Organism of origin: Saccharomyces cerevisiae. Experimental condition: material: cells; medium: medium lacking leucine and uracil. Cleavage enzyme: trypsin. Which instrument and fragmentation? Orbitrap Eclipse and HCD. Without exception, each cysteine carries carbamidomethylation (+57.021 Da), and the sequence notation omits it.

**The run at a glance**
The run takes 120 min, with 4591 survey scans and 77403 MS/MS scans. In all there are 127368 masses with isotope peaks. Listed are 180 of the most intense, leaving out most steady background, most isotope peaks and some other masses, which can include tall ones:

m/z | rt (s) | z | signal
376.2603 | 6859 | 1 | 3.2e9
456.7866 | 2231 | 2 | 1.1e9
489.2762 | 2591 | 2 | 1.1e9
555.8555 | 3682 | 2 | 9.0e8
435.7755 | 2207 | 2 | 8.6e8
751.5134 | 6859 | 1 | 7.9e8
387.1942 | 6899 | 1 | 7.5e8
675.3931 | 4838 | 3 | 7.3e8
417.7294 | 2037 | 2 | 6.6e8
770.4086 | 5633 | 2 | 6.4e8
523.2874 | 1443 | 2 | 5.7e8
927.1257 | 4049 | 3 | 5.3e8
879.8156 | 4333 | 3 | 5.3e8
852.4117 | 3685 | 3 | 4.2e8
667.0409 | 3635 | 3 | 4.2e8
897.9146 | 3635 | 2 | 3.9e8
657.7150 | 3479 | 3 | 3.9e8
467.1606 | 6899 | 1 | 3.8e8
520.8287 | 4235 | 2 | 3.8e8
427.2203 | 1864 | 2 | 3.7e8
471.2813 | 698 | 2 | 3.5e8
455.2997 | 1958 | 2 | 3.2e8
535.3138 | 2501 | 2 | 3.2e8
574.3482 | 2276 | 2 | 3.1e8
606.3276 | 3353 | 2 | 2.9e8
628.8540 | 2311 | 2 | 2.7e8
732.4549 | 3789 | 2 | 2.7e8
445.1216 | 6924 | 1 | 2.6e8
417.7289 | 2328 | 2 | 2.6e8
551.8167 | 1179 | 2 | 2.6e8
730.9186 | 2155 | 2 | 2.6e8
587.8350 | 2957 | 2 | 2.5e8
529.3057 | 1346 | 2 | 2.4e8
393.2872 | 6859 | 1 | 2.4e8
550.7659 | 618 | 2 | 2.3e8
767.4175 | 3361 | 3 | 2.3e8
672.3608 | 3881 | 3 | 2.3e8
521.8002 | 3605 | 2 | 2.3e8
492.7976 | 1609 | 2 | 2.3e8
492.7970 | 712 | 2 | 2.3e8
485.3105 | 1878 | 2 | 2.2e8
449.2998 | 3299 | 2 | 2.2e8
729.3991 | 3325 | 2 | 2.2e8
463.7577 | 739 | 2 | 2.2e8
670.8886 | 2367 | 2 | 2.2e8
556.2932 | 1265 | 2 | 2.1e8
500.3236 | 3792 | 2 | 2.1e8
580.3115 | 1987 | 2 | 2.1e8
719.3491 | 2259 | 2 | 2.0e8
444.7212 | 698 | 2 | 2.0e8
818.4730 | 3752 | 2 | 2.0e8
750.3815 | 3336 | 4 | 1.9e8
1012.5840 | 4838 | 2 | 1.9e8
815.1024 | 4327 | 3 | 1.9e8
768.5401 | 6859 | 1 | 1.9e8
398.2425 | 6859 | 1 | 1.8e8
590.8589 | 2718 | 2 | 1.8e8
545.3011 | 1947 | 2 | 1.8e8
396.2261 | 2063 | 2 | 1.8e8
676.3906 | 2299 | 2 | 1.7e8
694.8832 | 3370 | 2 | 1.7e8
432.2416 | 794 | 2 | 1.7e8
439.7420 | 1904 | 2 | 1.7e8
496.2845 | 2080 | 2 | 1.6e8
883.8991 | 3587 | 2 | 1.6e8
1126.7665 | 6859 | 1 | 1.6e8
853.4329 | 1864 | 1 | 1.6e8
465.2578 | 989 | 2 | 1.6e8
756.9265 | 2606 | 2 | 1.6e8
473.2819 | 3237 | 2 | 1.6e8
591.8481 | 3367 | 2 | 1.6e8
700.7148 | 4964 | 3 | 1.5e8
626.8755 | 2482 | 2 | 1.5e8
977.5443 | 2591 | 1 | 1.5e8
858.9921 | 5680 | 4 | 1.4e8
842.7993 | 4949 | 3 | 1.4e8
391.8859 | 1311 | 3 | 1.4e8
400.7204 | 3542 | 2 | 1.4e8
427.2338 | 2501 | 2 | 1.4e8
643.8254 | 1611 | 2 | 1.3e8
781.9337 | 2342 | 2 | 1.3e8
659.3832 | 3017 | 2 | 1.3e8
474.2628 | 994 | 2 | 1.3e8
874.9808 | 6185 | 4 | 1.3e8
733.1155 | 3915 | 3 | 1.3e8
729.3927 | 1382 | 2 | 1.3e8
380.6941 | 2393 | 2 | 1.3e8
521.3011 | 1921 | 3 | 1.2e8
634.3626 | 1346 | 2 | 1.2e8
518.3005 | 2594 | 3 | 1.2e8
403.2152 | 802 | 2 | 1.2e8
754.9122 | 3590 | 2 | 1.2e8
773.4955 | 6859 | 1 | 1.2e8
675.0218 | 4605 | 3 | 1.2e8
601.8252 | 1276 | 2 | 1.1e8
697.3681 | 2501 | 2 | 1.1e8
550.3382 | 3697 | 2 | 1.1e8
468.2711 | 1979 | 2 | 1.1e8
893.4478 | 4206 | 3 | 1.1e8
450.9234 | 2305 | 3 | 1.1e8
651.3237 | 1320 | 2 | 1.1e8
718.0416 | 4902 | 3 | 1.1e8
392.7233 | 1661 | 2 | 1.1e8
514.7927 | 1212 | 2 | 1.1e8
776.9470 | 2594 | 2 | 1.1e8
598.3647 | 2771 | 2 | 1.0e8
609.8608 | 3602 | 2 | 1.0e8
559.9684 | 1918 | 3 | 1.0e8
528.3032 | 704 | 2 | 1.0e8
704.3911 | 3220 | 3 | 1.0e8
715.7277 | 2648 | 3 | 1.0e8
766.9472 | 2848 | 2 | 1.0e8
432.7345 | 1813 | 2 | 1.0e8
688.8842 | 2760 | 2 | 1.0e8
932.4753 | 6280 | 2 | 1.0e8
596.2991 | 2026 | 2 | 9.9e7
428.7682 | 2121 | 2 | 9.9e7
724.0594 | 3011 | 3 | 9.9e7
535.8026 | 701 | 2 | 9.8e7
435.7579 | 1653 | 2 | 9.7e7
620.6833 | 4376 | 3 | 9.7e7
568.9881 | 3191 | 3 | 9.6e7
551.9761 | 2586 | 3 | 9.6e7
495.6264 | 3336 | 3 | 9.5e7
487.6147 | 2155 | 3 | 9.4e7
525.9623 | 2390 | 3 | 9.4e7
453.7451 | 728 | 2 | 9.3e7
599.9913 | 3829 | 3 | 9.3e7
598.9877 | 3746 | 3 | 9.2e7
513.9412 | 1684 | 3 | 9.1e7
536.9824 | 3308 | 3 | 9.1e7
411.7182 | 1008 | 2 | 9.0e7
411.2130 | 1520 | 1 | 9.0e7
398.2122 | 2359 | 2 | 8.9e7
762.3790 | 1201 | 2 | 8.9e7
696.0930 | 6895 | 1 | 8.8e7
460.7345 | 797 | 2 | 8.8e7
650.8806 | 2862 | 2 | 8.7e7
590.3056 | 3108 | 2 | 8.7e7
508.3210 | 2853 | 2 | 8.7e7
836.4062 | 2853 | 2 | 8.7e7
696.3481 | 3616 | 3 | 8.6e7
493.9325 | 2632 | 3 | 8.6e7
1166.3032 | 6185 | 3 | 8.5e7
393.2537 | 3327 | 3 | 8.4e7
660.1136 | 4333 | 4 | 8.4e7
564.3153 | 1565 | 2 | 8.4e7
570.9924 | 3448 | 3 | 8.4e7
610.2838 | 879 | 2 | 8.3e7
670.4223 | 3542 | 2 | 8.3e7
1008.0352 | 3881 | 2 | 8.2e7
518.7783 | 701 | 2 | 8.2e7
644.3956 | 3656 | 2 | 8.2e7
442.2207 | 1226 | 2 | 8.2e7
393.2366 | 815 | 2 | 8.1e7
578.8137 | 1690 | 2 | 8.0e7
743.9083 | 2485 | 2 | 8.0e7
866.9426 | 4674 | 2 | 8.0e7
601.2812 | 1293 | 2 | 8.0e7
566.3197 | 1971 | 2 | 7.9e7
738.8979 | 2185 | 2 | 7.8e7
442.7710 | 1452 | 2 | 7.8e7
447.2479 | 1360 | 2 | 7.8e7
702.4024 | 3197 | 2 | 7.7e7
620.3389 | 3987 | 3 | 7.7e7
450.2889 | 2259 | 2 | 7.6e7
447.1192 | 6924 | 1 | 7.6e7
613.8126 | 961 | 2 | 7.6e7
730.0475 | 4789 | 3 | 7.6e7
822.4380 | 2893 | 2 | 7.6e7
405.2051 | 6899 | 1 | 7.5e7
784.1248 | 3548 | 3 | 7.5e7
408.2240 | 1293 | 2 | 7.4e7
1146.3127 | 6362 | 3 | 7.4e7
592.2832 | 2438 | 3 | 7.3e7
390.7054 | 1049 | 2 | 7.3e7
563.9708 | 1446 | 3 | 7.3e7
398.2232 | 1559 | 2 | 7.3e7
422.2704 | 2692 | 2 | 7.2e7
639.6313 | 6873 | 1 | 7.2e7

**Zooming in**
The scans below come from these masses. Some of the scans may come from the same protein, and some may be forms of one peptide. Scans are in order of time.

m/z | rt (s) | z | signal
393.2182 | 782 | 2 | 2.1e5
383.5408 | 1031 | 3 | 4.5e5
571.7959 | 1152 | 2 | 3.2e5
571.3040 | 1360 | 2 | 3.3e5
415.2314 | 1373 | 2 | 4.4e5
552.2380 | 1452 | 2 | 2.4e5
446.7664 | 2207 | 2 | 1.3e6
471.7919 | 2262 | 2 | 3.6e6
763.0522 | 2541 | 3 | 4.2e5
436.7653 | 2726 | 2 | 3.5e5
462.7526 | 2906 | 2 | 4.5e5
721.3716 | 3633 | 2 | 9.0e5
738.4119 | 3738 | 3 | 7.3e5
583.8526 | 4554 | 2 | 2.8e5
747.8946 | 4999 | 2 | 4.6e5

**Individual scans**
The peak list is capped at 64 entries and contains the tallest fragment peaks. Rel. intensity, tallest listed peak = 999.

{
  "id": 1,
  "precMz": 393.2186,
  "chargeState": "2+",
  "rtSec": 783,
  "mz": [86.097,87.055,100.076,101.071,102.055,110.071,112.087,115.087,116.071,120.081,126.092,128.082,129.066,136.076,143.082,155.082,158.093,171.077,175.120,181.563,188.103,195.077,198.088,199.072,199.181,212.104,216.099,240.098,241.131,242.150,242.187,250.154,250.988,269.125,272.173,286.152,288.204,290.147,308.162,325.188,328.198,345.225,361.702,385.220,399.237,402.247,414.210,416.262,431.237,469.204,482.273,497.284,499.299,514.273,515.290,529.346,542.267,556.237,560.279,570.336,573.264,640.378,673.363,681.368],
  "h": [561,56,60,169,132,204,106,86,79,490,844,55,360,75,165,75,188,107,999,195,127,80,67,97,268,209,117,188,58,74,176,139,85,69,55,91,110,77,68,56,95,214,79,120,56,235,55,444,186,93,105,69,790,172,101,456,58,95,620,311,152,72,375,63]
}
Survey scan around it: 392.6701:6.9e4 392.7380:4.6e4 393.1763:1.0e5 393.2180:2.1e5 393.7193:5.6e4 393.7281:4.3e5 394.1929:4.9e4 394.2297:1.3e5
Possible peptides:
1. NTAPNIR (85%)
From: Condensin complex subunit 3 (YCG1, Q06680)
What each peak is:
- 86.10: Imm-L/I
- 87.06: a1
- 112.09: Imm-R-17
- 158.09: y1-17
- 175.12: y1
- 188.10: a2
- 198.09: b2-18
- 199.07: b2-17
- 216.10: b2
- 250.15: y4(2+)
- 269.13: b3-18
- 288.20: y2
- 325.19: internal PNI
- 385.22: y3-17
- 402.25: y3
- 482.27: y4-17
- 499.30: y4
- 570.34: y5

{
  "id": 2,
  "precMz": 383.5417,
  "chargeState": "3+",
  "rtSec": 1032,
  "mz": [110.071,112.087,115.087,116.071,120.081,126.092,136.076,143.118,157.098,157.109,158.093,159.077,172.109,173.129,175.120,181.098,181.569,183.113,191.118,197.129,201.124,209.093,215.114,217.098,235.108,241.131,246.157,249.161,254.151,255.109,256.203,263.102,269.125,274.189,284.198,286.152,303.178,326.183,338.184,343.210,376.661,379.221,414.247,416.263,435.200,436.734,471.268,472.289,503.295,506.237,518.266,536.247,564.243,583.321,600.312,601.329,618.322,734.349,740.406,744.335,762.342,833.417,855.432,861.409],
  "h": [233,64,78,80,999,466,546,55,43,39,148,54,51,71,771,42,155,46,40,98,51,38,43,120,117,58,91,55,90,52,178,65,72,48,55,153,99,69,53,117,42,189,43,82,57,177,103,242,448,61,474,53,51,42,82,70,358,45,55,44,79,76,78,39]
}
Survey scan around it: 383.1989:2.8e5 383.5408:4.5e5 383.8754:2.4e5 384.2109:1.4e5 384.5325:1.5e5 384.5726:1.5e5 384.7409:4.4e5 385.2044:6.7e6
Possible peptides:
1. IYDREPTVR (99%)
From: Condensin complex subunit 3 (YCG1, Q06680)
What each peak is:
- 112.09: Imm-R-17
- 136.08: Imm-Y
- 157.11: y1-18
- 158.09: y1-17
- 175.12: y1
- 249.16: a2
- 274.19: y2
- 379.22: y6(2+)
- 435.20: internal YDR
- 436.73: y7(2+)
- 472.29: y4
- 518.27: y8(2+)
- 564.24: internal YDRE
- 583.32: y5-18
- 601.33: y5
- 740.41: y6-17
- 855.43: y7-17

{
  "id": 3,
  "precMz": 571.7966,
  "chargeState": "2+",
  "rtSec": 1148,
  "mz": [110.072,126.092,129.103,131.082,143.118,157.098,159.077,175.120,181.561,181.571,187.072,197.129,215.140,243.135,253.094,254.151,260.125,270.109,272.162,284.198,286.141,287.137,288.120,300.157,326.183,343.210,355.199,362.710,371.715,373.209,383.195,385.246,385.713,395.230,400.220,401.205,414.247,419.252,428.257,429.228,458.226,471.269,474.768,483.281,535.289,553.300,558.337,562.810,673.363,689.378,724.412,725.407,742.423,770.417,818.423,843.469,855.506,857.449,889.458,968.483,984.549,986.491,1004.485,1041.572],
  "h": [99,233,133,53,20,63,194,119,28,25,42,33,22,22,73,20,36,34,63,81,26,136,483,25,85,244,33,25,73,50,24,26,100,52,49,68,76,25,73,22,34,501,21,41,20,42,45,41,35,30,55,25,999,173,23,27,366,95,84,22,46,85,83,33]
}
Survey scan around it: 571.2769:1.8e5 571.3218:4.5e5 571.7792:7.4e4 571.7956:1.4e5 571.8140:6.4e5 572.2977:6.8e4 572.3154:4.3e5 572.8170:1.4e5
Possible peptides:
1. GVESPDK[Acetyl]NVR (99%)
From: Condensin complex subunit 3 (YCG1, Q06680)
What each peak is:
- 126.09: Imm-K(ac)-17
- 129.10: a2
- 143.12: Imm-K(ac)
- 157.10: b2
- 175.12: y1
- 286.14: b3
- 385.71: y6(2+)
- 429.23: y7(2+)
- 558.34: y4
- 673.36: y5
- 770.42: y6
- 857.45: y7
- 986.49: y8

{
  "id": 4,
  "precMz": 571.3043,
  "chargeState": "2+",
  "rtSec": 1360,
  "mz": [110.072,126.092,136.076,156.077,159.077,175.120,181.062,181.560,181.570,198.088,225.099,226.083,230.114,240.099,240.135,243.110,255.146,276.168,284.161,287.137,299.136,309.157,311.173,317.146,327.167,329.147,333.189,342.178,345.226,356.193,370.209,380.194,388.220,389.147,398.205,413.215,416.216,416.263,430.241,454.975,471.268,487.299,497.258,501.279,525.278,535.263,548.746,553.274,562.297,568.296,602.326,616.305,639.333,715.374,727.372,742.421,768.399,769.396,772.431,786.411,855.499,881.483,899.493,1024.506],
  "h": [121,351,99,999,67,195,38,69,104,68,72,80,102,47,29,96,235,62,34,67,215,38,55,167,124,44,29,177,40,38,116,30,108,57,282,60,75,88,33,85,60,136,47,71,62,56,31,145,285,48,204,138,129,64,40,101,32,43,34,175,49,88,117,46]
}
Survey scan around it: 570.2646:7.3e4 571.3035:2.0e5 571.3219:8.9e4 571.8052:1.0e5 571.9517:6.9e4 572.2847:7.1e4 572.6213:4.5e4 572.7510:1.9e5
Possible peptides:
1. [Acetyl]-QNLLM[Oxidation]KLHS (50%)
2. QNLLM[Oxidation]K[Acetyl]LHS (35%)
Localization is not certain.
From: Serine/threonine-protein kinase MEC1 (MEC1, P38111)
What each peak is (best match):
- 110.07: Imm-H
- 225.10: y2-18
- 243.11: y2
- 356.19: y3
- 370.21: a3
- 380.19: b3-18
- 398.21: b3
- 562.30: prec-18(2+)
- 727.37: y6-17
- 768.40: b6-18
- 769.40: b6-17
- 786.41: b6
- 881.48: b7-18
- 899.49: b7

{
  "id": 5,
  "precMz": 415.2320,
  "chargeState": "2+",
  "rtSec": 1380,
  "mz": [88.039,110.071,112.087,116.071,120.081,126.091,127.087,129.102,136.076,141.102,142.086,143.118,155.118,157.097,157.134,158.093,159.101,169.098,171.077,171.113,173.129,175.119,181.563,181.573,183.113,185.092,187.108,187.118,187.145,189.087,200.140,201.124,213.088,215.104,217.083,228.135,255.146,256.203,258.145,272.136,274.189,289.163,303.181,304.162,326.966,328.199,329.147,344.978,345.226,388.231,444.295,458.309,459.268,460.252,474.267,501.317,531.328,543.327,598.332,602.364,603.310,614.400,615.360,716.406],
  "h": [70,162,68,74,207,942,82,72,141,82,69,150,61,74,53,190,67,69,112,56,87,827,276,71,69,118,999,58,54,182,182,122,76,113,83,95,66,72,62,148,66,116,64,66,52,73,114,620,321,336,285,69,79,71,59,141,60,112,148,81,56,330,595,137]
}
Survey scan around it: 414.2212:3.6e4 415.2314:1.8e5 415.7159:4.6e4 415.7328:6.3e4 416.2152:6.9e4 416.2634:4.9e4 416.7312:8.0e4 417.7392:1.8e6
Possible peptides:
1. DVNIVNR (85%)
From: Condensin complex subunit 3 (YCG1, Q06680)
What each peak is:
- 88.04: a1
- 112.09: Imm-R-17
- 158.09: y1-17
- 175.12: y1
- 187.11: a2
- 215.10: b2
- 272.14: y2-17
- 289.16: y2
- 329.15: b3
- 388.23: y3
- 501.32: y4
- 598.33: y5-17
- 615.36: y5

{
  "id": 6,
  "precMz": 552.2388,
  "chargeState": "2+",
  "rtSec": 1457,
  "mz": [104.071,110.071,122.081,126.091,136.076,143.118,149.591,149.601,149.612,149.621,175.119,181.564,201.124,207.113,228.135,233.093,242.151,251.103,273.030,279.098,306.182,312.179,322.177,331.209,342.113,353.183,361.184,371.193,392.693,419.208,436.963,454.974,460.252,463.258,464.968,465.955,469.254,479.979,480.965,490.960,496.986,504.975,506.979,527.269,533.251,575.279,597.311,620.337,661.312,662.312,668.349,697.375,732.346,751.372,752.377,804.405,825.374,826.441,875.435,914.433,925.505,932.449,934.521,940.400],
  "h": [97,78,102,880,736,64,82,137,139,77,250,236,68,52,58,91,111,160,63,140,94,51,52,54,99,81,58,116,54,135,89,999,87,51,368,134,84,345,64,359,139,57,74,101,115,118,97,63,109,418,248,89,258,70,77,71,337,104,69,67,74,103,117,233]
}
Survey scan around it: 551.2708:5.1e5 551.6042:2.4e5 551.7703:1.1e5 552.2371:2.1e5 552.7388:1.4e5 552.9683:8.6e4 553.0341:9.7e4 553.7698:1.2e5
Possible peptides:
1. YDYSDEVGR (99%)
From: Condensin complex subunit 3 (YCG1, Q06680)
What each peak is:
- 136.08: Imm-Y
- 175.12: y1
- 251.10: a2
- 279.10: b2
- 331.21: y3
- 460.25: y4
- 575.28: y5
- 662.31: y6
- 825.37: y7
- 940.40: y8

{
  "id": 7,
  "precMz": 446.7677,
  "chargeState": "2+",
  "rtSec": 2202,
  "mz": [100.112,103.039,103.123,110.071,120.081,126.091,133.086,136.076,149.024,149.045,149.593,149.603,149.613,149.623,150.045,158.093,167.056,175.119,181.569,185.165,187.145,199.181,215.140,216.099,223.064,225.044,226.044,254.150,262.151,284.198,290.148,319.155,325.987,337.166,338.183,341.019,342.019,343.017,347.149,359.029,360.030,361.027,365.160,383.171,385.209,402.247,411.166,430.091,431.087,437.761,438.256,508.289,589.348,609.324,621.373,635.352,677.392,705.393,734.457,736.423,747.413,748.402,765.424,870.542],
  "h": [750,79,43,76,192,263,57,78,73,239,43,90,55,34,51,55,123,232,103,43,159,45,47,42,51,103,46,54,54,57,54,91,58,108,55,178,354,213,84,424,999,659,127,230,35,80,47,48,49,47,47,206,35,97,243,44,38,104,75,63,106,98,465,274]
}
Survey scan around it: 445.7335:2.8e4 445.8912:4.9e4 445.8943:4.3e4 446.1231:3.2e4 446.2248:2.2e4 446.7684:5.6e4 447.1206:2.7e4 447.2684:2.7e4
Possible peptides:
1. GTLLK[Acetyl]YR (90%)
From: Serine/threonine-protein kinase MEC1 (MEC1, P38111)
What each peak is:
- 126.09: Imm-K(ac)-17
- 136.08: Imm-Y
- 158.09: y1-17
- 175.12: y1
- 254.15: b3-18
- 338.18: y2
- 437.76: prec-18(2+)
- 438.26: prec-17(2+)
- 508.29: y3
- 621.37: y4
- 734.46: y5

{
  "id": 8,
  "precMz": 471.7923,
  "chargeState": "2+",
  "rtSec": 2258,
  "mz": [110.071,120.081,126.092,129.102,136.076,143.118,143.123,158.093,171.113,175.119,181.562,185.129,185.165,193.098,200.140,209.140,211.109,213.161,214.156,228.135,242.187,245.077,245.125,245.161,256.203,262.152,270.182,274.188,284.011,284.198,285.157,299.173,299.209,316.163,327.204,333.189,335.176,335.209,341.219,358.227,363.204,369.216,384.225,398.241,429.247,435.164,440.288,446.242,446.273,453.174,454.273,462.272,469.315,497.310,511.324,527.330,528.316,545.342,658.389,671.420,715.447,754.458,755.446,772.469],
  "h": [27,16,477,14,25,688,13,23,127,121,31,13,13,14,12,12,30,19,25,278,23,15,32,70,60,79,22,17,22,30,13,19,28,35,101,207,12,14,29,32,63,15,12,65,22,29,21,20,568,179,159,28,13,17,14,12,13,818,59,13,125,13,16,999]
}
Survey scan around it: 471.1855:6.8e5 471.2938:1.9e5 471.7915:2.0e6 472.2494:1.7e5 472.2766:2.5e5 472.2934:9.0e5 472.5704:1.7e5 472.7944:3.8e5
Possible peptides:
1. GIGK[Acetyl]VLASR (99%)
From: Uncharacterized membrane protein YML131W (YML131W, Q03102)
What each peak is:
- 126.09: Imm-K(ac)-17
- 143.12: a2
- 158.09: y1-17
- 171.11: b2
- 175.12: y1
- 185.13: internal LA
- 185.17: internal VL-28
- 200.14: a3
- 213.16: internal VL
- 228.14: b3
- 242.19: internal K[Acetyl]V-28
- 245.13: y2-17
- 262.15: y2
- 270.18: internal K[Acetyl]V
- 284.20: internal VLA
- 316.16: y3-17
- 327.20: internal GK[Acetyl]V
- 333.19: y3
- 341.22: b7(2+)
- 358.23: y6(2+)
- 398.24: b4
- 429.25: y4-17
- 440.29: internal IGK[Acetyl]V
- 446.27: y4
- 469.32: a5
- 497.31: b5
- 527.33: y5-18
- 528.32: y5-17
- 545.34: y5
- 715.45: y6
- 754.46: y7-18
- 755.45: y7-17
- 772.47: y7

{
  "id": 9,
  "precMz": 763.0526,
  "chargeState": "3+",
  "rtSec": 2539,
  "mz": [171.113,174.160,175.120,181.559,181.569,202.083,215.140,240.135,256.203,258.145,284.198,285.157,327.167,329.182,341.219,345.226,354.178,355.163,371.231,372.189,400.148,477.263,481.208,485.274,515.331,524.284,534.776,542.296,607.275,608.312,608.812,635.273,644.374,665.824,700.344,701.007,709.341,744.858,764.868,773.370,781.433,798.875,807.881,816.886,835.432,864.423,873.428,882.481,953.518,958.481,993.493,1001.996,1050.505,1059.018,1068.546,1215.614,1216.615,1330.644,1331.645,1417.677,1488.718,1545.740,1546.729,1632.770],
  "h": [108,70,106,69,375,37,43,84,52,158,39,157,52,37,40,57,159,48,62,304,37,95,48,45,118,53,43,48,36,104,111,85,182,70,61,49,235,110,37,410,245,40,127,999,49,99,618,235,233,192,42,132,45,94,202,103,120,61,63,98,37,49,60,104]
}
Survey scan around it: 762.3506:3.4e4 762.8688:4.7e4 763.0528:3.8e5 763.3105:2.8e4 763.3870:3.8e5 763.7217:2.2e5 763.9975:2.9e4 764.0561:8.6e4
Possible peptides:
1. NNARLDIASESLMHCLERR as its M+2 isotope (65%)
From: Serine/threonine-protein kinase MEC1 (MEC1, P38111), if the peptide is right
What each peak is:
- 175.12: y1
- 285.16: b5(2+)
- 665.82: y10(2+)
- 700.34: y11-18(2+)
- 709.34: y11(2+)
- 744.86: y12(2+)
- 993.49: y16(2+)
- 1330.64: y10
- 1331.65: y10 13C
- 1417.68: y11
- 1488.72: y12

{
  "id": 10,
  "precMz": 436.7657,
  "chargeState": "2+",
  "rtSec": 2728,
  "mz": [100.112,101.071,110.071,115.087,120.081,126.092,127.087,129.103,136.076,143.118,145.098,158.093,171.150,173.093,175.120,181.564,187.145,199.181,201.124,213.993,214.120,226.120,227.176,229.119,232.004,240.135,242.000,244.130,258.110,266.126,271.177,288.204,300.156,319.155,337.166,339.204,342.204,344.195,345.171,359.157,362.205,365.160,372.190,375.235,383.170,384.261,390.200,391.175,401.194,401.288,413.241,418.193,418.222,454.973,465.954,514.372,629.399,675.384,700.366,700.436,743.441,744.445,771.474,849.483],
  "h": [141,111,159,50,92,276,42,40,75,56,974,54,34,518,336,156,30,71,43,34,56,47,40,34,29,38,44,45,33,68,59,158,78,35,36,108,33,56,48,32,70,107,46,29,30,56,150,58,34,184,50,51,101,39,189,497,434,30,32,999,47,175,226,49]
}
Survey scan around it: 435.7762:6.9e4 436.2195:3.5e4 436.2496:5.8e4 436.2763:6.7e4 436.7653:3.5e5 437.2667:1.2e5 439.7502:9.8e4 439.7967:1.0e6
Possible peptides:
1. TAADILLR (99%)
From: Condensin complex subunit 3 (YCG1, Q06680)
What each peak is:
- 145.10: a2
- 158.09: y1-17
- 173.09: b2
- 175.12: y1
- 199.18: internal IL-28
- 201.12: internal DI-28
- 226.12: b3-18
- 227.18: internal IL
- 229.12: internal DI
- 244.13: b3
- 258.11: internal AAD
- 271.18: y2-17
- 288.20: y2
- 300.16: internal ADI
- 342.20: internal DIL
- 359.16: b4
- 384.26: y3-17
- 401.29: y3
- 413.24: internal ADIL
- 514.37: y4
- 629.40: y5
- 700.44: y6
- 771.47: y7

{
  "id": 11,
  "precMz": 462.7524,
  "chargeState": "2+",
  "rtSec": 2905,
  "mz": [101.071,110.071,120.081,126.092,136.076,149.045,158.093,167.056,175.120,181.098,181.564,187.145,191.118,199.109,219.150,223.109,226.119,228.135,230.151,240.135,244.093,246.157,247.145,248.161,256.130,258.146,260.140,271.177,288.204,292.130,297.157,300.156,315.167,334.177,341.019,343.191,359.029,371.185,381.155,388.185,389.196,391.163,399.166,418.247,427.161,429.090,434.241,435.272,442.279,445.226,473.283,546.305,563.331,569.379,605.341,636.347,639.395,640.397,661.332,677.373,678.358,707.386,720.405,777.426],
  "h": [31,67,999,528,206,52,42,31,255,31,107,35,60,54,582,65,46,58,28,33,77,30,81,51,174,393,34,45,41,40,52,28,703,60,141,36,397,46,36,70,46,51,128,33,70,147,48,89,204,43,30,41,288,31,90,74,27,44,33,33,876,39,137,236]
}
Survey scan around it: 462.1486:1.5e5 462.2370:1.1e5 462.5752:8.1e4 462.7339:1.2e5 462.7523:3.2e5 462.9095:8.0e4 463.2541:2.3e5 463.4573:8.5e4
Possible peptides:
1. FVDQFIR (99%)
From: Condensin complex subunit 3 (YCG1, Q06680)
What each peak is:
- 101.07: Imm-Q
- 120.08: Imm-F
- 158.09: y1-17
- 175.12: y1
- 219.15: a2
- 244.09: internal DQ
- 247.15: b2
- 271.18: y2-17
- 288.20: y2
- 334.18: a3
- 391.16: internal DQF
- 418.25: y3-17
- 435.27: y3
- 546.31: y4-17
- 563.33: y4
- 661.33: y5-17
- 678.36: y5
- 777.43: y6

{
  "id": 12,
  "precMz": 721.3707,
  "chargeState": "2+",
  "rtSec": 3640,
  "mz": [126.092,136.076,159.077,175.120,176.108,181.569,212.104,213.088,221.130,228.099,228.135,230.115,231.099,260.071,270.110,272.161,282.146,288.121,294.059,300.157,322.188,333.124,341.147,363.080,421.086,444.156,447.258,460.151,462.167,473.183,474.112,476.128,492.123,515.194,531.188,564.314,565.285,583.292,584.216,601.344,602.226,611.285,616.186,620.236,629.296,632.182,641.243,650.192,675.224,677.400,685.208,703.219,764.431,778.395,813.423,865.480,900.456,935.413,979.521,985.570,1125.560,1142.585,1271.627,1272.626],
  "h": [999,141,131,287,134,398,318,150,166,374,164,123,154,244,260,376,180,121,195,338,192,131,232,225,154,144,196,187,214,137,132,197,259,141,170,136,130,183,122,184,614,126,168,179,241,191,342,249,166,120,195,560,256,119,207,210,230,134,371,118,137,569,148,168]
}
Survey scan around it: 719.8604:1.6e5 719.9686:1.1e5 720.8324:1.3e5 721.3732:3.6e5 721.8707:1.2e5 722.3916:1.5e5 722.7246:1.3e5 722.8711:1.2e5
Possible peptides:
1. K[Acetyl]EYNTSILEFR (98%)
From: Mediator of RNA polymerase II transcription subunit 16 (SIN4, P32259)
What each peak is:
- 126.09: Imm-K(ac)-17
- 136.08: Imm-Y
- 175.12: y1
- 272.16: a2
- 282.15: b2-18
- 300.16: b2
- 322.19: y2
- 564.31: y4
- 677.40: y5
- 764.43: y6
- 865.48: y7
- 979.52: y8
- 1125.56: y9-17
- 1142.59: y9
- 1271.63: y10
- 1272.63: y10 13C

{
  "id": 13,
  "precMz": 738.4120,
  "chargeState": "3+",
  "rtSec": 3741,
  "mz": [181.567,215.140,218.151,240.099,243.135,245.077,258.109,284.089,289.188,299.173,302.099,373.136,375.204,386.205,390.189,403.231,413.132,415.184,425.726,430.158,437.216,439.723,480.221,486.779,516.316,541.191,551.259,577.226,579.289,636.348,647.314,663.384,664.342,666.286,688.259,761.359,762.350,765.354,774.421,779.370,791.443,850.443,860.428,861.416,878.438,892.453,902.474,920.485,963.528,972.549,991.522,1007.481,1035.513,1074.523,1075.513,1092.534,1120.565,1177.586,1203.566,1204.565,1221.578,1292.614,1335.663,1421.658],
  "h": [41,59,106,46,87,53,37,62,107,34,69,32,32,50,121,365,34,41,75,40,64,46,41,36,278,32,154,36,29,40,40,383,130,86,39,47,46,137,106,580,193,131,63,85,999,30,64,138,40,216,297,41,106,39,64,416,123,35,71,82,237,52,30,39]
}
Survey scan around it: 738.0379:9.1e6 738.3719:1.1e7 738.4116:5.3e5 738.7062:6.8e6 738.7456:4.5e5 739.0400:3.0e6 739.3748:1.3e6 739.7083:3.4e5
Possible peptides: unassigned

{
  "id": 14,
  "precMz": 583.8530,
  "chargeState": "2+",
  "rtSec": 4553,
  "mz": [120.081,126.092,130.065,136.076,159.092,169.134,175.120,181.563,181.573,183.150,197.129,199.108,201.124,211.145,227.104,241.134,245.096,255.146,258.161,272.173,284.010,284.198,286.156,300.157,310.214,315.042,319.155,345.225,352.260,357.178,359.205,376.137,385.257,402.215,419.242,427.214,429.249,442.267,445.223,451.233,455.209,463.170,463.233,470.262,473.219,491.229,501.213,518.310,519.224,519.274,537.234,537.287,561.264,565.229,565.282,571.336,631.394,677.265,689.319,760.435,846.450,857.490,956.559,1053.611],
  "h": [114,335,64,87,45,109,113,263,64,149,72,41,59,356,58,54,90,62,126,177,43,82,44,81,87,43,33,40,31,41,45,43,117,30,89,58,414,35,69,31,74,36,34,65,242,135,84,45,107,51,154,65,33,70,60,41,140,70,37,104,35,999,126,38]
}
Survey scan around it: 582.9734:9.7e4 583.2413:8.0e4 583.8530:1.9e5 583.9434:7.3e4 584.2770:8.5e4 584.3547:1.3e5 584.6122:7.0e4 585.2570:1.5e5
Possible peptides:
1. LPVPEIVPFR (90%)
2. LPVPEIVFPR (10%)
Two adjacent residues could be the other way round.
From: Serine/threonine-protein kinase MEC1 (MEC1, P38111)
What each peak is (best match):
- 120.08: Imm-F
- 169.13: internal PV-28
- 175.12: y1
- 183.15: a2
- 197.13: internal PV
- 199.11: internal PE-28
- 211.15: b2
- 227.10: internal PE
- 310.21: b3
- 402.22: y3-17
- 419.24: y3
- 429.25: y7(2+)
- 518.31: y4
- 631.39: y5
- 760.44: y6
- 857.49: y7
- 956.56: y8
- 1053.61: y9

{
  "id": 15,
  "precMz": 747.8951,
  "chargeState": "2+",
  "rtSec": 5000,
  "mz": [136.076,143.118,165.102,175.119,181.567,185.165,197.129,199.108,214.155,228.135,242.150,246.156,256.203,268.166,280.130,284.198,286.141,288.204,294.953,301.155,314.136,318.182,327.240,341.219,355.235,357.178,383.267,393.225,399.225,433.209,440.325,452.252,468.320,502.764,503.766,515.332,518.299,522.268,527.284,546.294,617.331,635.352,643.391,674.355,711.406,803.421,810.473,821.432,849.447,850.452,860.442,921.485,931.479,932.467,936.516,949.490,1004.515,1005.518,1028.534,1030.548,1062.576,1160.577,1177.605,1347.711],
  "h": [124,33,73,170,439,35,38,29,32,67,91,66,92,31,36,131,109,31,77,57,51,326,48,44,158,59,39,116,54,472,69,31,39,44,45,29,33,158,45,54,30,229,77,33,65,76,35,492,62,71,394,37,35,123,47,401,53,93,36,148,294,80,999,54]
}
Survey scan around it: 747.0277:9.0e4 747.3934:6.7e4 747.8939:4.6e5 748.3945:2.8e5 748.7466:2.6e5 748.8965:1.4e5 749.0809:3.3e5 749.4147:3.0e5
Possible peptides:
1. FK[Acetyl]DLQWLEFAR (99%)
From: Mediator of RNA polymerase II transcription subunit 16 (SIN4, P32259)
What each peak is:
- 143.12: Imm-K(ac)
- 175.12: y1
- 214.16: internal LQ-28
- 242.15: internal LQ
- 246.16: y2
- 286.14: internal K[Acetyl]D
- 301.16: b2-17
- 318.18: b2
- 357.18: internal DLQ
- 393.23: y3
- 399.23: internal K[Acetyl]DL
- 433.21: b3
- 518.30: a4
- 522.27: y4
- 527.28: internal K[Acetyl]DLQ
- 546.29: b4
- 635.35: y5
- 674.36: b5
- 803.42: y6-18
- 821.43: y6
- 931.48: y7-18
- 932.47: y7-17
- 949.49: y7
- 1062.58: y8
- 1160.58: y9-17
- 1177.61: y9
- 1347.71: y10

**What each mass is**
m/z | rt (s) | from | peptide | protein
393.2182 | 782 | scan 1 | NTAPNIR | YCG1
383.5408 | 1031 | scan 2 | IYDREPTVR | YCG1
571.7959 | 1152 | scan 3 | GVESPDK[Acetyl]NVR | YCG1
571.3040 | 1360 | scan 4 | [Acetyl]-QNLLM[Oxidation]KLHS (site uncertain) | MEC1
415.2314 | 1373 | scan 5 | DVNIVNR | YCG1
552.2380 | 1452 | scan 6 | YDYSDEVGR | YCG1
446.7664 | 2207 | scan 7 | GTLLK[Acetyl]YR | MEC1
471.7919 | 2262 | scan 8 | GIGK[Acetyl]VLASR | YML131W
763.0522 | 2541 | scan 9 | NNARLDIASESLMHCLERR as its M+2 isotope (uncertain) | MEC1, if the peptide is right
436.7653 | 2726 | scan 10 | TAADILLR | YCG1
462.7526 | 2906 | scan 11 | FVDQFIR | YCG1
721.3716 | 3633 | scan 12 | K[Acetyl]EYNTSILEFR | SIN4
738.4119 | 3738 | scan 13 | unknown | -
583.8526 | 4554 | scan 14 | LPVPEIVPFR | MEC1
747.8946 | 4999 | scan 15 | FK[Acetyl]DLQWLEFAR | SIN4

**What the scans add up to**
- Scans 1, 2, 3, 5, 6, 10 and 11: 7 peptides of Condensin complex subunit 3 (YCG1, Q06680). These scans cover residues 114-120, 125-134, 167-175, 246-252, 432-440, 613-619 and 768-775 of its 1035 residues.
- Scans 4, 7 and 14: 3 peptides of Serine/threonine-protein kinase MEC1 (MEC1, P38111). These scans cover residues 410-416, 1618-1626 and 2254-2263 of its 2368 residues. Scan 9 may belong here too.
- Scans 12 and 15: 2 peptides of Mediator of RNA polymerase II transcription subunit 16 (SIN4, P32259). These scans cover residues 184-194 and 275-285 of its 974 residues.